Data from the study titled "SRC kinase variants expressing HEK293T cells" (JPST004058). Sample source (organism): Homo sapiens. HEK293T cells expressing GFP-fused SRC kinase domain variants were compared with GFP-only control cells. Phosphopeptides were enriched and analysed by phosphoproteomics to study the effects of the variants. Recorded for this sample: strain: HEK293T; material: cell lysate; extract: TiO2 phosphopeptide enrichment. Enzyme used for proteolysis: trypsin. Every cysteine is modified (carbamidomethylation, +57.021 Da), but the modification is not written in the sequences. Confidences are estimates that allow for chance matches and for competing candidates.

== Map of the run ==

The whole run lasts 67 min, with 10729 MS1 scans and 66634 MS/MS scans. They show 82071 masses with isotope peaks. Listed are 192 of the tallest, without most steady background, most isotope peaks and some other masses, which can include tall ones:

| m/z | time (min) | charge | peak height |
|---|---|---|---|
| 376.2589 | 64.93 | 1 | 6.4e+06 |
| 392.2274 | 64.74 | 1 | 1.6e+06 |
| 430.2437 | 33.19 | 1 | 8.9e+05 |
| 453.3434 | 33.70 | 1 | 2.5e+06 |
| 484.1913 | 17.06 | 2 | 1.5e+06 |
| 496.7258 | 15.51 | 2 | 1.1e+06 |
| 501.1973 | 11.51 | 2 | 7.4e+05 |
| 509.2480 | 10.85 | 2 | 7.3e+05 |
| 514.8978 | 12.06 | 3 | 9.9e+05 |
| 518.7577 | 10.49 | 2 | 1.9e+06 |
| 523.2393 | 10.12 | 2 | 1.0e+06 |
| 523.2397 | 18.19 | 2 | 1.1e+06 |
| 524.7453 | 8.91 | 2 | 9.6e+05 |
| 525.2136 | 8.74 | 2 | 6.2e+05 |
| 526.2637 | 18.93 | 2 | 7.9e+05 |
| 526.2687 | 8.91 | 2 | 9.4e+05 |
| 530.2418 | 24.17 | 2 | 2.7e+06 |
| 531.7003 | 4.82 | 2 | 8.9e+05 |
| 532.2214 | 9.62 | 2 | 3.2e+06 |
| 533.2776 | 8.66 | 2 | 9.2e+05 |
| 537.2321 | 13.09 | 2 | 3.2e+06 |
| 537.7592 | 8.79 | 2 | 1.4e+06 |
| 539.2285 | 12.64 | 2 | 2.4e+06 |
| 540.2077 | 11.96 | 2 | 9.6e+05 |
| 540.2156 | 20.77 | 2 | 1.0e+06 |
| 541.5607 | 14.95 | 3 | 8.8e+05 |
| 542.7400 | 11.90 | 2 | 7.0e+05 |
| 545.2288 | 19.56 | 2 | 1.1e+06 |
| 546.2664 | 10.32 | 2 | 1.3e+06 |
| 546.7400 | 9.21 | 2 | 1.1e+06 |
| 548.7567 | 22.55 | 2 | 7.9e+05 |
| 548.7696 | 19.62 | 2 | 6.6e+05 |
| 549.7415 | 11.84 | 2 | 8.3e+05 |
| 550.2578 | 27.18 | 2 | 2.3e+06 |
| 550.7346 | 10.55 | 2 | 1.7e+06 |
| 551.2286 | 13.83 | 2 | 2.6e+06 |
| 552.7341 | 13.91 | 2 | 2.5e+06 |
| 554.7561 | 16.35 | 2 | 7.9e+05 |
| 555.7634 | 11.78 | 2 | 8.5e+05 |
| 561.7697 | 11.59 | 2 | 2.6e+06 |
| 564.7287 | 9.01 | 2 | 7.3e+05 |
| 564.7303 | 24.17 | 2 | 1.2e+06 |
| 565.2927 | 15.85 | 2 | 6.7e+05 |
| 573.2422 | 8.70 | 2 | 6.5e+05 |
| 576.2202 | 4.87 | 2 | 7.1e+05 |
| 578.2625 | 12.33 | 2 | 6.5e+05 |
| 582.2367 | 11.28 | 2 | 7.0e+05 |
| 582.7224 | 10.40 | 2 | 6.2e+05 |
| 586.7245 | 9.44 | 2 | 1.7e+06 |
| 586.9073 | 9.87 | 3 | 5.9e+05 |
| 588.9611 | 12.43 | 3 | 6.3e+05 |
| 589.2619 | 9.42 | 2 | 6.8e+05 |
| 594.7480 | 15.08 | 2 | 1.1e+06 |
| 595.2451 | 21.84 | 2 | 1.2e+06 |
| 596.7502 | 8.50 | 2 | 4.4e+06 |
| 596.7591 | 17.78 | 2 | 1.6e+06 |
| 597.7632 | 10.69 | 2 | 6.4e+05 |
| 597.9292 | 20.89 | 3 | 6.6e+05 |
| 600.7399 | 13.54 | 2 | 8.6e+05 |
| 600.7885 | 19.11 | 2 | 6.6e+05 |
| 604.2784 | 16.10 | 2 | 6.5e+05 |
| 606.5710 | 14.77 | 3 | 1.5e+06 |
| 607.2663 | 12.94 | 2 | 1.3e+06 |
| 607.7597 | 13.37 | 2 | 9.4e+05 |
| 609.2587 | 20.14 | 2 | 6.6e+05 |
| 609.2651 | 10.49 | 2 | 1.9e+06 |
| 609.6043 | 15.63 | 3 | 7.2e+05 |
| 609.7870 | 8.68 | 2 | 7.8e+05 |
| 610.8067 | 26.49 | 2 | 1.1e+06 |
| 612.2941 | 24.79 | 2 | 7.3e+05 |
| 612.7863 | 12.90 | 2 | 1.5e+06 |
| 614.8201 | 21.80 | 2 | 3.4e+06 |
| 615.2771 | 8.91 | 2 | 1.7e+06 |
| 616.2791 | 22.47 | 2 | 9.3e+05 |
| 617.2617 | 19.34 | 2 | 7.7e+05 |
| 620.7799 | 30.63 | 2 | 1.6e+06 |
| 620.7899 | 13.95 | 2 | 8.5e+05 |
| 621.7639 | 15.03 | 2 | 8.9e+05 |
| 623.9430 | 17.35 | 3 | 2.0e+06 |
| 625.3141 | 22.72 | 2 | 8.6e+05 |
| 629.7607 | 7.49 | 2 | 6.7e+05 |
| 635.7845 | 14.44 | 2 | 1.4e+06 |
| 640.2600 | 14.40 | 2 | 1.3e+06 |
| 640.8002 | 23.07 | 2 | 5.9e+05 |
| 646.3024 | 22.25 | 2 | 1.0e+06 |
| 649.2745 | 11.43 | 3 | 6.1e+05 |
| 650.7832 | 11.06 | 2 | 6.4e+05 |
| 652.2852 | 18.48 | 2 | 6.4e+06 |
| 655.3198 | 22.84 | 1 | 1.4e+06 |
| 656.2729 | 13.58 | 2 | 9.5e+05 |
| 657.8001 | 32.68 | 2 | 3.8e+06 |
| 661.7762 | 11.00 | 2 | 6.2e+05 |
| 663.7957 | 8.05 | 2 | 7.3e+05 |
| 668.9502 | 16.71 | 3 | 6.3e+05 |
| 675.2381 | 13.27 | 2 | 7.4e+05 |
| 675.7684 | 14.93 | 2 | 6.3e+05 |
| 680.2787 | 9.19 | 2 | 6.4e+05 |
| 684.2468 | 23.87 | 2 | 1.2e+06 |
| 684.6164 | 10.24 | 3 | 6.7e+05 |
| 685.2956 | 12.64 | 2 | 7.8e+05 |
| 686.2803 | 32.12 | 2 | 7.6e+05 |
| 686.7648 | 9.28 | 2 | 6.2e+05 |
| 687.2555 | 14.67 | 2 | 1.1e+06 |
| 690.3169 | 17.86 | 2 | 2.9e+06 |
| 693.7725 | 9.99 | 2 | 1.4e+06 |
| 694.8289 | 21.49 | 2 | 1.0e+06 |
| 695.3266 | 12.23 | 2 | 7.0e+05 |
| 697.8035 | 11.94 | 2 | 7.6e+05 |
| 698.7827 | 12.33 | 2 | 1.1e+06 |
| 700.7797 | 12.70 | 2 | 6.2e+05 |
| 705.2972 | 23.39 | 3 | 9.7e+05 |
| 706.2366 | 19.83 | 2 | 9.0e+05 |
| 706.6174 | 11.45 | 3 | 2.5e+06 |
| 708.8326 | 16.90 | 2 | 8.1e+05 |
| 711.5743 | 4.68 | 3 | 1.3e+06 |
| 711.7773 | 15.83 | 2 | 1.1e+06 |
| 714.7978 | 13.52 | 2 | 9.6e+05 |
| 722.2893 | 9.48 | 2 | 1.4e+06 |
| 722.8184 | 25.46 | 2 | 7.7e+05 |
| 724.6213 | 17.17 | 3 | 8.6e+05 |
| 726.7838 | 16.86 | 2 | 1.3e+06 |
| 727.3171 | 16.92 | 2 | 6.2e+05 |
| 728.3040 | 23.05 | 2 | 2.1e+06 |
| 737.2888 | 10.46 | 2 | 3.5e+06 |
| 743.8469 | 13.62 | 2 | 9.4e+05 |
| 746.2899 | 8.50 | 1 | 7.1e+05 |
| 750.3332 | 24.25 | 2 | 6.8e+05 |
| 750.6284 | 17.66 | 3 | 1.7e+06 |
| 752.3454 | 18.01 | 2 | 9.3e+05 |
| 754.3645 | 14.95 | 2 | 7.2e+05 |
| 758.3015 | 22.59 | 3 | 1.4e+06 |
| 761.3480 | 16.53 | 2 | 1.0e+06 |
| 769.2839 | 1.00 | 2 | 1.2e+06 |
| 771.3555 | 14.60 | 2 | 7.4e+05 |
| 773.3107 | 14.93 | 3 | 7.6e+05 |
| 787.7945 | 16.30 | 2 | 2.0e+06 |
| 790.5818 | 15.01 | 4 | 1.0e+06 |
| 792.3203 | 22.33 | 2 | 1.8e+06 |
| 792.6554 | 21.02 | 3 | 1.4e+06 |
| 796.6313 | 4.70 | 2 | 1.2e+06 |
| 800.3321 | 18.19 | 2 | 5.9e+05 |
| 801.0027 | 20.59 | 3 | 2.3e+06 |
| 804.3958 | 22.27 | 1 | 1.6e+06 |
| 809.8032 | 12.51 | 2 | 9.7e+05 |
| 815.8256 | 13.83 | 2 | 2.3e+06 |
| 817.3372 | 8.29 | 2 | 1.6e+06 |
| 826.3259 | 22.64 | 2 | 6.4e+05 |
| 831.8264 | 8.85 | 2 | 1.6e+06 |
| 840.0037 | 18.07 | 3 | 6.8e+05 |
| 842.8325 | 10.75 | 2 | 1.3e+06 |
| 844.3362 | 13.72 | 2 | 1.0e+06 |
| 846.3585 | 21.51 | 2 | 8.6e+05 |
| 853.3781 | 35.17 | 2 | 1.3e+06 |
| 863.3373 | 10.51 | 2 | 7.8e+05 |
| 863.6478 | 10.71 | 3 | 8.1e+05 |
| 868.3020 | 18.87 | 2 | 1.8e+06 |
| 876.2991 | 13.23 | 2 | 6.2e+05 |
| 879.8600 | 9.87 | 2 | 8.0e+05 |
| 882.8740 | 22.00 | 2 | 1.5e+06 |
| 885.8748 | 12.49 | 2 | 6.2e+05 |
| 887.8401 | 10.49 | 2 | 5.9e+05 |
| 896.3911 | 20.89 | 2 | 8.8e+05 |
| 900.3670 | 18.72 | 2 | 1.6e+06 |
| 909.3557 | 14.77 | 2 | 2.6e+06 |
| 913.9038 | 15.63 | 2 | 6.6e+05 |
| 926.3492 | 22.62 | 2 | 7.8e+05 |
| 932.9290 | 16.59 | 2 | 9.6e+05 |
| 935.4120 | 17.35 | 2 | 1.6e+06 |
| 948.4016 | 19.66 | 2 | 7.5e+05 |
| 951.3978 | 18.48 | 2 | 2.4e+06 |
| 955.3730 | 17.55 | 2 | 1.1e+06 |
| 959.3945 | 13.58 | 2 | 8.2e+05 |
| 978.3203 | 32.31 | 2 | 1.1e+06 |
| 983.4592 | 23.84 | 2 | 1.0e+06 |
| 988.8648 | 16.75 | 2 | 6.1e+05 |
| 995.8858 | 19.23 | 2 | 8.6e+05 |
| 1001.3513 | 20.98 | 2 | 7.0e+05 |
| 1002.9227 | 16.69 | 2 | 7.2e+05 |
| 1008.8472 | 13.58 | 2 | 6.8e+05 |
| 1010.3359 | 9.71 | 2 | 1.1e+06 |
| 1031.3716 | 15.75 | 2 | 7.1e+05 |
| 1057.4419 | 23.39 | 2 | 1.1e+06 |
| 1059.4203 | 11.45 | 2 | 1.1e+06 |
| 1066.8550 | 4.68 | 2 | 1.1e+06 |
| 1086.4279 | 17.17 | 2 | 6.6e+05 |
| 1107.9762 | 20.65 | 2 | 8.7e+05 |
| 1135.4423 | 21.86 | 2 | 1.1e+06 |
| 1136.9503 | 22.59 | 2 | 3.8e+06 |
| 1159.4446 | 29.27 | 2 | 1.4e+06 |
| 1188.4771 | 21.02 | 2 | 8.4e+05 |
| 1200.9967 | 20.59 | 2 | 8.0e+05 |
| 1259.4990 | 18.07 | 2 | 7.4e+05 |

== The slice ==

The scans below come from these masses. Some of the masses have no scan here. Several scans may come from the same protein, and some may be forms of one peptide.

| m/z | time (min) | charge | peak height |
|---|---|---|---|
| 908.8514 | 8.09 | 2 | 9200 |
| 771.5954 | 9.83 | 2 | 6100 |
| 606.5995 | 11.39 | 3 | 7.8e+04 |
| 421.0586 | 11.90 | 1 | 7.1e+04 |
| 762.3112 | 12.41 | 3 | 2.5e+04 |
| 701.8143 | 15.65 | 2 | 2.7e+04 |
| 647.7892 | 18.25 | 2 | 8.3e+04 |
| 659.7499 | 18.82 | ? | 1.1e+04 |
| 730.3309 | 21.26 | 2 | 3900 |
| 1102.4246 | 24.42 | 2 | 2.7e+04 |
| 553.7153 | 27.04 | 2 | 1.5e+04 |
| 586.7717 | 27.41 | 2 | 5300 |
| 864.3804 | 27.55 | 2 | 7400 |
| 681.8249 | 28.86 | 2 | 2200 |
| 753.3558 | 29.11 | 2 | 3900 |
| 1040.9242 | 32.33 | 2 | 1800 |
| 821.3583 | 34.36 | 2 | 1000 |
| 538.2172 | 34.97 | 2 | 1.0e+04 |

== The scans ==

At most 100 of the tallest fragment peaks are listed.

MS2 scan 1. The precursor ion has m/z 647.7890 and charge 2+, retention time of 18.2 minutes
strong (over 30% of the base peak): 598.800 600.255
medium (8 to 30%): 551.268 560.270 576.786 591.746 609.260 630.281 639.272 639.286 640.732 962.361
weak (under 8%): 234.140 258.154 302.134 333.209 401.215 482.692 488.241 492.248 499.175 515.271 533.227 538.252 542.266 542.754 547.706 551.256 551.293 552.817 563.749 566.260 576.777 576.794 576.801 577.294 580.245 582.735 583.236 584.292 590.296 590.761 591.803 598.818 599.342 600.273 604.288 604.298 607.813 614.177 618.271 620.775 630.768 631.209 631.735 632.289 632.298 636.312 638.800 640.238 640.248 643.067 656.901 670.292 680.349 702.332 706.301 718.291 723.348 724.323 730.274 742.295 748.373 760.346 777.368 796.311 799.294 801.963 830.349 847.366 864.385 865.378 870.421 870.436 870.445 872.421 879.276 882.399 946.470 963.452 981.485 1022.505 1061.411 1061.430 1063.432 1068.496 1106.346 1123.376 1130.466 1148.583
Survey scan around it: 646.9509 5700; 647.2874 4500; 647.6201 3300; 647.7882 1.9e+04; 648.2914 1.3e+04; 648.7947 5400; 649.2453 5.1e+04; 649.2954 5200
ID: RTS[Phospho]FSTSDVSK [likely, 75%] / RTSFS[Phospho]TSDVSK [long shot, 20%]
The site of the modification is ambiguous.
From: Unconventional myosin-IXb (MYO9B, Q13459)
What each peak is (best match): 234.140 = y2, 333.209 = y3, 636.312 = y6, 723.348 = y7, 870.421 = y8, 258.154 = b2, 962.361 = b8, 1061.430 = b9, 742.295 = b6-H2O, 864.385 = b8-H3PO4, 963.452 = b9-H3PO4, 1130.466 = b10-H2O, 598.800 = precursor-H3PO4++, 639.272 = precursor-NH3++, 302.134 = internal SDV

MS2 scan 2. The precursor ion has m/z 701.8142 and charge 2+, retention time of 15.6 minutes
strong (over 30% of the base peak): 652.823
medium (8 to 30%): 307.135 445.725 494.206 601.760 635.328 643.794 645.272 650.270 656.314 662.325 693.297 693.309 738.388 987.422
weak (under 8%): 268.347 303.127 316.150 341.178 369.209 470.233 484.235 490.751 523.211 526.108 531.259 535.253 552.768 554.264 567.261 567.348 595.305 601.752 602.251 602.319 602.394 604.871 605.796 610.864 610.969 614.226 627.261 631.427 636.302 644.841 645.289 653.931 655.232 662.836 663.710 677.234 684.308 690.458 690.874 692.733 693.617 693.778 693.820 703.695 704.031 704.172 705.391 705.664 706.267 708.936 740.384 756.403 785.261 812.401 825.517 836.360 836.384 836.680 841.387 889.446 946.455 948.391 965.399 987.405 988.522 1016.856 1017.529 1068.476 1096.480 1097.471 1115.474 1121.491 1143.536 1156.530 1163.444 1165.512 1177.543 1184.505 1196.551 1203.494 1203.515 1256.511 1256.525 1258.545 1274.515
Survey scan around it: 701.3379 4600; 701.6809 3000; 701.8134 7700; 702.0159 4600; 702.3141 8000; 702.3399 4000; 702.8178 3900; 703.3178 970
ID: LSSAGPRS[Phospho]PYCK [near certain, 98%]
From: ATPase family AAA domain-containing protein 2 (ATAD2, Q6PL18)
What each peak is: 567.261 = y4, 987.405 = y7, 494.206 = y7++, 1115.474 = y9, 601.752 = y10++, 645.272 = y11++, 836.360 = b8, 1096.480 = b10, 1256.511 = b11, 889.446 = y7-H3PO4, 946.455 = y8-H3PO4, 1097.471 = y9-H2O, 1184.505 = y10-H2O, 552.768 = y10-H3PO4++, 341.178 = b4-H2O, 738.388 = b8-H3PO4, 652.823 = precursor-H3PO4++, 693.297 = precursor-NH3++, 303.127 = internal SSAG

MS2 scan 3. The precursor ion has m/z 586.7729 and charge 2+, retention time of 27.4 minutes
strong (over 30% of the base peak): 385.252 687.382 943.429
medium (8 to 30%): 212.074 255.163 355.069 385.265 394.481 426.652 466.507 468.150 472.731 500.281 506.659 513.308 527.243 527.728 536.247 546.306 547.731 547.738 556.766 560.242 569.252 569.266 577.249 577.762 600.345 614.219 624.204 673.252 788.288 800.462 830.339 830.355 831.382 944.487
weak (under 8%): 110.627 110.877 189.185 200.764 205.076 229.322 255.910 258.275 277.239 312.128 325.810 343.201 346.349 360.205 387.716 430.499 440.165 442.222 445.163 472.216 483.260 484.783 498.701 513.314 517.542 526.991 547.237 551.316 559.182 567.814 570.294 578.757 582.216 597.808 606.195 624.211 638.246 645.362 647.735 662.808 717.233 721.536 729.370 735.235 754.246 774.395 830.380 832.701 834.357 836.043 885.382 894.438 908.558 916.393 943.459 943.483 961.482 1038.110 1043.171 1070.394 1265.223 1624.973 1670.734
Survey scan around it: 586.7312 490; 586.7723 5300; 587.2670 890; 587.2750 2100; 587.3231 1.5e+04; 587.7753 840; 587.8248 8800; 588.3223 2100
ID: TQIY[Phospho]SDPLR [near certain, 99%]
From: Dedicator of cytokinesis protein 11 (DOCK11, Q5JSL3)
What each peak is: 385.252 = y3, 500.281 = y4, 830.339 = y6, 943.429 = y7, 472.216 = y7++, 536.247 = y8++, 343.201 = b3, 673.252 = b5, 788.288 = b6, 483.260 = y4-NH3, 570.294 = y5-NH3, 527.243 = y8-H2O++, 527.728 = y8-NH3++, 577.762 = precursor-H2O++

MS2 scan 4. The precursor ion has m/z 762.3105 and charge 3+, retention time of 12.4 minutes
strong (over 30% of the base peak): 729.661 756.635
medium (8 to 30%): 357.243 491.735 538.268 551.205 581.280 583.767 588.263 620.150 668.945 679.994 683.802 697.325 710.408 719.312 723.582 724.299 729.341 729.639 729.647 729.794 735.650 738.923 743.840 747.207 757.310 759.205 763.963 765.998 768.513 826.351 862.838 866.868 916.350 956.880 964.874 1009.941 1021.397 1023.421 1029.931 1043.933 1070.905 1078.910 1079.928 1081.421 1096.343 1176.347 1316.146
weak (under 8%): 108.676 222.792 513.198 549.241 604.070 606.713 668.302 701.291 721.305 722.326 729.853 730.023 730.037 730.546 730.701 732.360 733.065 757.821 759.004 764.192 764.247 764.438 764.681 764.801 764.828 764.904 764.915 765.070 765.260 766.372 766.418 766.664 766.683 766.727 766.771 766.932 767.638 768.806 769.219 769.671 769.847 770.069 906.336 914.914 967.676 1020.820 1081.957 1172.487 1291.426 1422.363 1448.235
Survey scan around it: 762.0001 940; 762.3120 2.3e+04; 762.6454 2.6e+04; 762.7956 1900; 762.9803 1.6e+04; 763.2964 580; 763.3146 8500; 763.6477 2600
ID: KDETSSSSEANS[Phospho]RCQT[Phospho]PIK [long shot, 30%] / KDETSS[Phospho]SSEANSRCQT[Phospho]PIK [long shot, 20%] / KDETSSSS[Phospho]EANSRCQT[Phospho]PIK [long shot, 20%] / KDETSSS[Phospho]SEANSRCQT[Phospho]PIK [long shot, 15%]
The site of the modification is ambiguous.
From: Histone-lysine N-methyltransferase EZH2 (EZH2, Q15910)
What each peak is (best match): 357.243 = y3, 538.268 = y4, 826.351 = y6, 491.735 = y7++, 862.838 = y14++, 956.880 = y16++, 1021.397 = y17++, 1078.910 = y18++, 1029.931 = y18-H3PO4++, 729.647 = precursor-H3PO4+++, 756.635 = precursor-NH3+++

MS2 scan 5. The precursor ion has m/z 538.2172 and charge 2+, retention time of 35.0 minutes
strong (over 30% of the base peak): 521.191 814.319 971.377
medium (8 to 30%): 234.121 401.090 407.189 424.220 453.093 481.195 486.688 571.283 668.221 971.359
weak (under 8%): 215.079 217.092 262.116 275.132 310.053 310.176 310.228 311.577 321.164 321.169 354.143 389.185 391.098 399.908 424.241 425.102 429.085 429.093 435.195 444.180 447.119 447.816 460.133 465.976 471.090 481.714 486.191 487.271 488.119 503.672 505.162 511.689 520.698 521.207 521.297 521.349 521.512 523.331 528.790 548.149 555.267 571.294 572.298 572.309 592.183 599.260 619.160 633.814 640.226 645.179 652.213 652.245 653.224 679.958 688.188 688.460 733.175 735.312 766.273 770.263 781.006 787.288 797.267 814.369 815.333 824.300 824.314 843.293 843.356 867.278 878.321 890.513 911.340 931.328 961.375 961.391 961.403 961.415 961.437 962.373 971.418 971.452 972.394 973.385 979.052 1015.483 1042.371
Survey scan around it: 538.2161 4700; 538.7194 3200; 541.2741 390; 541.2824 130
ID: NFY[Phospho]FNYK [near certain, 99%]
From: Nuclear receptor corepressor 1 (NCOR1, O75376) (or a close relative)
What each peak is: 310.176 = y2, 424.220 = y3, 571.283 = y4, 814.319 = y5, 961.391 = y6, 481.195 = y6++, 262.116 = b2, 652.213 = b4, 766.273 = b5, 407.189 = y3-NH3, 488.119 = b3-NH3, 234.121 = a2

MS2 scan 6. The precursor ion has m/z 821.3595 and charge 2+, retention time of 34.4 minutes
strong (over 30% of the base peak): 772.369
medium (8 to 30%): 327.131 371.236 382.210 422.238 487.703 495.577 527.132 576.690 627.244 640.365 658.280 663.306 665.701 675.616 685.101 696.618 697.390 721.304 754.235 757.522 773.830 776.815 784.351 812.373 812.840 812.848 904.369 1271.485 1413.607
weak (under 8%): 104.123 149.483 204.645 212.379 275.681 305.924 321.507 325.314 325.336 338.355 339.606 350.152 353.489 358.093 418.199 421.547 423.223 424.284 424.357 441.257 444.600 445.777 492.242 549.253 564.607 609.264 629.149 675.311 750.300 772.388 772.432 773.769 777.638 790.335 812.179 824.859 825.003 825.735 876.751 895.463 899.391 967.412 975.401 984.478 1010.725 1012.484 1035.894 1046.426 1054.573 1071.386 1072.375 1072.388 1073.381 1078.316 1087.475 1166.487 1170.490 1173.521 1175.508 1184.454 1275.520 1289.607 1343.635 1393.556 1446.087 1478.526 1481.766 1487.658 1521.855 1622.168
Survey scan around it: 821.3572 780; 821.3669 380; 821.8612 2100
ID: SLGLSLS[Phospho]GGDQEDAGR [very likely, 95%]
From: N-acetyl-D-glucosamine kinase (NAGK, Q9UJ70)
What each peak is: 418.199 = y4, 675.311 = y6, 790.335 = y7, 904.369 = y9, 1071.386 = y10, 1184.454 = y11, 1271.485 = y12, 721.304 = y14++, 371.236 = b4, 967.412 = b10, 658.280 = y6-NH3, 1173.521 = y12-H3PO4, 627.244 = y12-H2O++, 1343.635 = y14-H3PO4, 640.365 = b7-H3PO4, 697.390 = b8-H3PO4, 1393.556 = b14-NH3, 772.369 = precursor-H3PO4++, 812.848 = precursor-NH3++, 1072.388 = y10 iso1

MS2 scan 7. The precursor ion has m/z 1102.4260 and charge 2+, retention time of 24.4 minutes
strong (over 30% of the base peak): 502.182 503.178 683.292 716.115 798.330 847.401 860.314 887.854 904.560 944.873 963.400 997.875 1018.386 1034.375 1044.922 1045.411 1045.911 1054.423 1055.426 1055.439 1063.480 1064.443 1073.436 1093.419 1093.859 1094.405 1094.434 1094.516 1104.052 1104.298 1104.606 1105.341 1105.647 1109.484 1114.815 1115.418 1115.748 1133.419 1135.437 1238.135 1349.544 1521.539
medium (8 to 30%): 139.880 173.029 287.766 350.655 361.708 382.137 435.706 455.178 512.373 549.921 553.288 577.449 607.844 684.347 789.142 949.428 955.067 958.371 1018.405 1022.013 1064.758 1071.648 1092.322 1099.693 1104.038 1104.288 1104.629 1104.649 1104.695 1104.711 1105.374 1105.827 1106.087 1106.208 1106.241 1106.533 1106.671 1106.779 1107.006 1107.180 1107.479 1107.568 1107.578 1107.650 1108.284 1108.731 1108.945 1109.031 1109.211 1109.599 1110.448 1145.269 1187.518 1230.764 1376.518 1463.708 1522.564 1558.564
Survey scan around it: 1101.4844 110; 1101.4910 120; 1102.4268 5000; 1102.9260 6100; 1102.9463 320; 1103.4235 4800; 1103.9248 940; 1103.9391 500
ID: DAEDAIY[Phospho]GRN[Deamidated]GYDYGQCR [toss-up, 45%]
From: Serine/arginine-rich splicing factor 9 (SRSF9, Q13242), if the peptide is right
What each peak is: 683.292 = y5, 798.330 = y6, 1018.405 = y8, 1133.419 = y9, 944.873 = y15++, 1044.922 = y17++, 502.182 = b5, 1521.539 = b13, 1115.418 = y9-H2O, 1093.419 = precursor-H2O++

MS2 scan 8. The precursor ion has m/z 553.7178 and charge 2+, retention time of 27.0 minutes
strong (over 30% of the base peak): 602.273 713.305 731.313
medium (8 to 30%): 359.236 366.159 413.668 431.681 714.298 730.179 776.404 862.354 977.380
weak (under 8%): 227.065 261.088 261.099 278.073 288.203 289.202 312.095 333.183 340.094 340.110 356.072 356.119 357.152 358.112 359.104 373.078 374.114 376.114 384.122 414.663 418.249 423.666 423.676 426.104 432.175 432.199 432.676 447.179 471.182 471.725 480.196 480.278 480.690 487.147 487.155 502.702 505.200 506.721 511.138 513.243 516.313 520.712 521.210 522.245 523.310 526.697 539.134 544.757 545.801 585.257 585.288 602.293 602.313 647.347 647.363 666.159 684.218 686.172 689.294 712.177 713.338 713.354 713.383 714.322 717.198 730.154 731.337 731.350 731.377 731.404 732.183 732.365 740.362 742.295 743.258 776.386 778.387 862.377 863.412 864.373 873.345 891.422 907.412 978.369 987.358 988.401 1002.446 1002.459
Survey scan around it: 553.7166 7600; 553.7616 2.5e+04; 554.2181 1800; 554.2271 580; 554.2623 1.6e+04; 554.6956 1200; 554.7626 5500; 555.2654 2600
ID: EDMEY[Phospho]ALR [near certain, 99%]
From: Serine/arginine-rich splicing factor 9 (SRSF9, Q13242)
What each peak is: 288.203 = y2, 359.236 = y3, 602.273 = y4, 731.313 = y5, 366.159 = y5++, 862.354 = y6, 431.681 = y6++, 977.380 = y7, 376.114 = b3, 713.305 = y5-H2O, 357.152 = y5-H2O++, 227.065 = b2-H2O, 487.147 = b4-H2O, 730.179 = b5-H2O, 261.088 = internal ME, 373.078 = internal EY[Phospho]

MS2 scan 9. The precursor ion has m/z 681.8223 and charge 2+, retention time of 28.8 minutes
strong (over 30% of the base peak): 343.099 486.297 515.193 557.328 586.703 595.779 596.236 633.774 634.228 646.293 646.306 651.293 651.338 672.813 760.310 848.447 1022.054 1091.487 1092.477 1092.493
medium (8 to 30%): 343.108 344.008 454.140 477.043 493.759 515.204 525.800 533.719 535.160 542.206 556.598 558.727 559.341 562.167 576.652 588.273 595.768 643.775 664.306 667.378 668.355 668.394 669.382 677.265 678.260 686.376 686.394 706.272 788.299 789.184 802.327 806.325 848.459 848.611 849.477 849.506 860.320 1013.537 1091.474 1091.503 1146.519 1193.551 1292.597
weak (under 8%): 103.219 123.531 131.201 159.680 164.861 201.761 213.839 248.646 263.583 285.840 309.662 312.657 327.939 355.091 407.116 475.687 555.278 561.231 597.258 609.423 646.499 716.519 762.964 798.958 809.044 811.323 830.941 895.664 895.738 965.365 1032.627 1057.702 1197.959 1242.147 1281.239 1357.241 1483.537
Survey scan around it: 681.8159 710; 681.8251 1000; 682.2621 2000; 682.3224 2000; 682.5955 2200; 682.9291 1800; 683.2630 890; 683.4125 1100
ID: ATVY[Phospho]YQAPLEK [near certain, 99%]
From: ATPase family AAA domain-containing protein 2 (ATAD2, Q6PL18)
What each peak is: 486.297 = y4, 557.328 = y5, 848.447 = y7, 1091.487 = y8, 595.779 = y9++, 646.306 = y10++, 515.193 = b4, 678.260 = b5, 806.325 = b6, 667.378 = y6-H2O, 668.355 = y6-NH3, 788.299 = b6-H2O, 860.320 = b7-NH3, 672.813 = precursor-H2O++, 535.160 = internal Y[Phospho]YQ, 634.228 = internal VY[Phospho]YQ

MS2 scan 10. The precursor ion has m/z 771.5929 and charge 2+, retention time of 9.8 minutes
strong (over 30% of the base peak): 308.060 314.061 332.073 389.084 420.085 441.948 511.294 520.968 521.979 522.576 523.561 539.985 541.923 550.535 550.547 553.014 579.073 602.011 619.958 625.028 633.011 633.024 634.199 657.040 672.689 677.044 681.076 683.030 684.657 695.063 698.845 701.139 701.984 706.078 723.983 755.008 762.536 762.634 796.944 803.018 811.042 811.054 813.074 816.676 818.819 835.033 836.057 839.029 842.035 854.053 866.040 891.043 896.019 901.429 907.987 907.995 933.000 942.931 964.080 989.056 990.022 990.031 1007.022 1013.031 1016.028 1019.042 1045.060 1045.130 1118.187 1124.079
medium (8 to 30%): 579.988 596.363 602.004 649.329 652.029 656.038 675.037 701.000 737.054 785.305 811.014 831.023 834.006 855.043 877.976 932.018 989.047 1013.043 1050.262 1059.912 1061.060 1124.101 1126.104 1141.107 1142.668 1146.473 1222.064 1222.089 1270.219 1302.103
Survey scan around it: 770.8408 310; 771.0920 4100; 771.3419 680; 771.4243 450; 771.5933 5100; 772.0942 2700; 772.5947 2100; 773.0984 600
ID: unassigned

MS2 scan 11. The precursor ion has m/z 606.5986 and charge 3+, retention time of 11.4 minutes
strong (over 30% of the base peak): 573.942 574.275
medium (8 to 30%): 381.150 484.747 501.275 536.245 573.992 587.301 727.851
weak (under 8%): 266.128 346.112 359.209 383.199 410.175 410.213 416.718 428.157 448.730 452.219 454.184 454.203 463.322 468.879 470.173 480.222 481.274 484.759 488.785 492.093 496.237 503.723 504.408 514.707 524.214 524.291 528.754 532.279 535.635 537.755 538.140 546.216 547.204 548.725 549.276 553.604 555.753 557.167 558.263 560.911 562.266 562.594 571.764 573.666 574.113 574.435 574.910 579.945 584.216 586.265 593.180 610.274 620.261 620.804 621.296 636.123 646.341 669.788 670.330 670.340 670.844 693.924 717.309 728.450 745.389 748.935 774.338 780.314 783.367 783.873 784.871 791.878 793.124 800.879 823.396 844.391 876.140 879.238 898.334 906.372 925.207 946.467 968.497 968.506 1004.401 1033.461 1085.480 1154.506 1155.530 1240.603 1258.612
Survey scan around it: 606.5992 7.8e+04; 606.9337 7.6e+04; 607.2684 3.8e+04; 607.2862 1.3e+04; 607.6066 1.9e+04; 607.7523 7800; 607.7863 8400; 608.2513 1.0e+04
ID: HQDVPS[Phospho]QDDSKPTQR [likely, 75%] / HQDVPSQDDS[Phospho]KPTQR [long shot, 25%]
The site of the modification is ambiguous.
From: L-aminoadipate-semialdehyde dehydrogenase-phosphopantetheinyl transferase (AASDHPPT, Q9NRN7)
What each peak is (best match): 501.275 = y4, 946.467 = y8, 537.755 = y9++, 669.788 = y11++, 560.911 = y14+++, 266.128 = b2, 381.150 = b3, 480.222 = b4, 528.754 = y9-H2O++, 1240.603 = y11-H3PO4, 620.804 = y11-H3PO4++, 670.330 = y12-H3PO4++, 727.851 = y13-H3PO4++, 791.878 = y14-H3PO4++, 774.338 = b7-H3PO4, 428.157 = b7-NH3++, 1004.401 = b9-H3PO4, 546.216 = b10-H3PO4++, 610.274 = b11-H3PO4++, 573.942 = precursor-H3PO4+++, 574.275 = precursor-H3PO4+++ iso1

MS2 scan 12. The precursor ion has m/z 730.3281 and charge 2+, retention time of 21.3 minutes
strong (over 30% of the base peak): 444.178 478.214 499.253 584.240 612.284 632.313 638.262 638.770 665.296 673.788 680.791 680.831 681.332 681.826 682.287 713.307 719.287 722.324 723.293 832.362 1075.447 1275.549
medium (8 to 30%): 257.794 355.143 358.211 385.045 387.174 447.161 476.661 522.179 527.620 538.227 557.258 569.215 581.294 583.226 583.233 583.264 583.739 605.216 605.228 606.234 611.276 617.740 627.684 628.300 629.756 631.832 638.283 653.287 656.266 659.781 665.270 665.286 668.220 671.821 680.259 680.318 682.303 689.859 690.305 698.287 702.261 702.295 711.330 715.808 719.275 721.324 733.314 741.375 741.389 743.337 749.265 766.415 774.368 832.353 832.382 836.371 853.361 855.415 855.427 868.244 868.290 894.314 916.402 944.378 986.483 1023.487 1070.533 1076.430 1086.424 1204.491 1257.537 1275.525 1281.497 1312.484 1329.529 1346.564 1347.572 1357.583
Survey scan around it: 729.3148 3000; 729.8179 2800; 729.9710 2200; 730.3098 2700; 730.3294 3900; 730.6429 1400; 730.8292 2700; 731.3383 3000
ID: IAAENELNQSY[Phospho]K [near certain, 98%]
From: Importin-8 (IPO8, O15397)
What each peak is: 605.228 = y4, 719.275 = y5, 832.362 = y6, 1075.447 = y8, 538.227 = y8++, 1204.491 = y9, 1275.525 = y10, 638.262 = y10++, 1346.564 = y11, 673.788 = y11++, 499.253 = b5, 628.300 = b6, 741.375 = b7, 855.415 = b8, 702.261 = y5-NH3, 944.378 = y7-NH3, 629.756 = y10-NH3++, 1329.529 = y11-NH3, 665.270 = y11-NH3++, 611.276 = b6-NH3, 681.332 = precursor-H3PO4++, 721.324 = precursor-H2O++, 1347.572 = y11 iso1

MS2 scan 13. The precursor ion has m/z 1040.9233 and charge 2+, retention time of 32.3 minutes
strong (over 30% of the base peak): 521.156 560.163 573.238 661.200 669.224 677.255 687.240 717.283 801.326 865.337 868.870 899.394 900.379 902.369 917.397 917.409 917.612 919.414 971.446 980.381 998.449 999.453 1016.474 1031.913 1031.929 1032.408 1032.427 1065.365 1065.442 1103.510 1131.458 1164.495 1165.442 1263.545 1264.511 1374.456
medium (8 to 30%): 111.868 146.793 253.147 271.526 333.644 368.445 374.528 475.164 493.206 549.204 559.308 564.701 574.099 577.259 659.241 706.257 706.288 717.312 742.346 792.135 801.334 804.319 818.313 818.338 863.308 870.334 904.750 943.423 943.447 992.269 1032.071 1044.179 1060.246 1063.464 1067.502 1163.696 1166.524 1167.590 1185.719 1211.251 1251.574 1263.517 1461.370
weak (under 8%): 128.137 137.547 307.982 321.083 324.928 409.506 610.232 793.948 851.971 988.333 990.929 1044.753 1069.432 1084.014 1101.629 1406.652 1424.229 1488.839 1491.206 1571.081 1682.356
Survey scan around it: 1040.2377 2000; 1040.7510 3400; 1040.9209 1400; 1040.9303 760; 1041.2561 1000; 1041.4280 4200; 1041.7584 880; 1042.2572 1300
ID: TDMDNQIVVSDY[Phospho]AQMDR [very likely, 90%]
From: T-complex protein 1 subunit delta (CCT4, P50991)
What each peak is: 863.308 = y6, 1065.365 = y8, 1263.517 = y10, 818.338 = b7, 917.409 = b8, 1016.474 = b9, 1103.510 = b10, 801.334 = y13-NH3++, 560.163 = b5-NH3, 687.240 = b6-H2O, 899.394 = b8-H2O, 900.379 = b8-NH3, 999.453 = b9-NH3, 1031.913 = precursor-H2O++, 1032.408 = precursor-NH3++

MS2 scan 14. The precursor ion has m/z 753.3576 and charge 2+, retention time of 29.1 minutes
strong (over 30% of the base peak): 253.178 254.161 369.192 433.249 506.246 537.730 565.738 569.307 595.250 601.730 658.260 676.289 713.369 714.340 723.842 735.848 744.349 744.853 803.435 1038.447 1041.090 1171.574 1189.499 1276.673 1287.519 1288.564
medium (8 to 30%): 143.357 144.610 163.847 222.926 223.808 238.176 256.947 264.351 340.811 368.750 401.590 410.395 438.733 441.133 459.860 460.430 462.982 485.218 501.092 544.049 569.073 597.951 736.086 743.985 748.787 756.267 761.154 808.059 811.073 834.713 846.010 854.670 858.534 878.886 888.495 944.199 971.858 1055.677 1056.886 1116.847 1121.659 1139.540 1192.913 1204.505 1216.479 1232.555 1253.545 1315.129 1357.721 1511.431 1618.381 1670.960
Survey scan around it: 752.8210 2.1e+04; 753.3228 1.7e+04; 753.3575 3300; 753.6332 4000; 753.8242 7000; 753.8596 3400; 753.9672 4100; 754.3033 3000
ID: RPDVTYVY[Phospho]DVAK [likely, 65%] / RPDVTY[Phospho]VYDVAK [long shot, 35%]
The site of the modification is ambiguous.
From: Serine/threonine-protein kinase Nek7 (NEK7, Q8TDX7)
What each peak is (best match): 1038.447 = y8, 254.161 = b2, 369.192 = b3, 569.307 = b5, 537.730 = b8++, 1189.499 = b9, 595.250 = b9++, 1288.564 = b10, 658.260 = y5-NH3, 744.349 = precursor-H2O++, 744.853 = precursor-NH3++

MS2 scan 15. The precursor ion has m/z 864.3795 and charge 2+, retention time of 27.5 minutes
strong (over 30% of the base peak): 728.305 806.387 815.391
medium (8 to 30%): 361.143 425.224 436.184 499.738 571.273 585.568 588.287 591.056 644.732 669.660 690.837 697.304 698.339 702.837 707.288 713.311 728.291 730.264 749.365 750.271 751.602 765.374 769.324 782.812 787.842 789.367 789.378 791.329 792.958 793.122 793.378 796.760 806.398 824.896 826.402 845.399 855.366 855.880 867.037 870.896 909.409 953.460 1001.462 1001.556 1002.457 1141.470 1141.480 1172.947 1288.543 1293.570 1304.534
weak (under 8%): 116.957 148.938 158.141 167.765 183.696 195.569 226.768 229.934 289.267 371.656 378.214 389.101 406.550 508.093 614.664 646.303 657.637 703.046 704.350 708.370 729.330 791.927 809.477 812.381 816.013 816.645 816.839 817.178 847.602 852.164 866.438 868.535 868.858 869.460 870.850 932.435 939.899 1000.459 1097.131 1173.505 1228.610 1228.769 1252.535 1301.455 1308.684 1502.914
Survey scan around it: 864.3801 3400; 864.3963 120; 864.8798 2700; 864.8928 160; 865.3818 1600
ID: YATS[Phospho]PKPNNSYMFK [likely, 70%] / YAT[Phospho]SPKPNNSYMFK [long shot, 15%]
The site of the modification is ambiguous.
From: Protein FAM117B (FAM117B, Q6P1L5)
What each peak is (best match): 425.224 = y3, 588.287 = y4, 789.367 = y6, 1000.459 = y8, 728.305 = b6, 791.329 = b13++, 698.339 = y12-H3PO4++, 782.812 = b13-NH3++, 815.391 = precursor-H3PO4++, 707.288 = internal PNNSYM, 1001.462 = y8 iso1

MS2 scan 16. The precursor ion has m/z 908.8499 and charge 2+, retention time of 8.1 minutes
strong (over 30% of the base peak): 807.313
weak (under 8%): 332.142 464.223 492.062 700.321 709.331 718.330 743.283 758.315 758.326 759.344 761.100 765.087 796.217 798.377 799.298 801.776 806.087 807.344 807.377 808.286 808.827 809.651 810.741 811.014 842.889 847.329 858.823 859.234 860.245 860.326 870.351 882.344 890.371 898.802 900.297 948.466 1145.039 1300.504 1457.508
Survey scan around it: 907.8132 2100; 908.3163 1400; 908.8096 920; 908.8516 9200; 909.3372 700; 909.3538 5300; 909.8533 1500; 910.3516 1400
ID: no confident match

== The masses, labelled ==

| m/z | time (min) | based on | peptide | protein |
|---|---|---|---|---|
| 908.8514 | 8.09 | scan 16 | unassigned | - |
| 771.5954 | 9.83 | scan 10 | unassigned | - |
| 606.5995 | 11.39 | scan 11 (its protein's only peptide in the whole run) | HQDVPS[Phospho]QDDSKPTQR (site uncertain) | AASDHPPT (rests on one peptide) |
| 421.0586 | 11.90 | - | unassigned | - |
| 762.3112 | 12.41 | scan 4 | KDETSSSSEANS[Phospho]RCQT[Phospho]PIK (site uncertain) | EZH2 |
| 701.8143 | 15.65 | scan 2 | LSSAGPRS[Phospho]PYCK | ATAD2 |
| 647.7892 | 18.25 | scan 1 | RTS[Phospho]FSTSDVSK (site uncertain) | MYO9B |
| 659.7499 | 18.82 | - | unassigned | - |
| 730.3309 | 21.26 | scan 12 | IAAENELNQSY[Phospho]K | IPO8 |
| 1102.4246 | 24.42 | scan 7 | DAEDAIY[Phospho]GRN[Deamidated]GYDYGQCR (only a guess) | SRSF9, if the peptide is right |
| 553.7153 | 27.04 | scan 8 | EDMEY[Phospho]ALR | SRSF9 |
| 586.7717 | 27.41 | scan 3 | TQIY[Phospho]SDPLR | DOCK11 |
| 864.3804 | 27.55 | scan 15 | YATS[Phospho]PKPNNSYMFK (site uncertain) | FAM117B |
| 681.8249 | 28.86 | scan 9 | ATVY[Phospho]YQAPLEK | ATAD2 |
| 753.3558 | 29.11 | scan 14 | RPDVTYVY[Phospho]DVAK (site uncertain) | NEK7 |
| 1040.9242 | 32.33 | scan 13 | TDMDNQIVVSDY[Phospho]AQMDR | CCT4 |
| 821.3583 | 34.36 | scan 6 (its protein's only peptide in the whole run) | SLGLSLS[Phospho]GGDQEDAGR | NAGK (rests on one peptide) |
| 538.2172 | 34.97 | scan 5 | NFY[Phospho]FNYK | NCOR1 (or a close relative) |

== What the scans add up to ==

- Scans 2 and 9: 2 peptides of ATPase family AAA domain-containing protein 2 (ATAD2, Q6PL18). These scans cover residues 301-311 and 335-346 of its 1390 residues.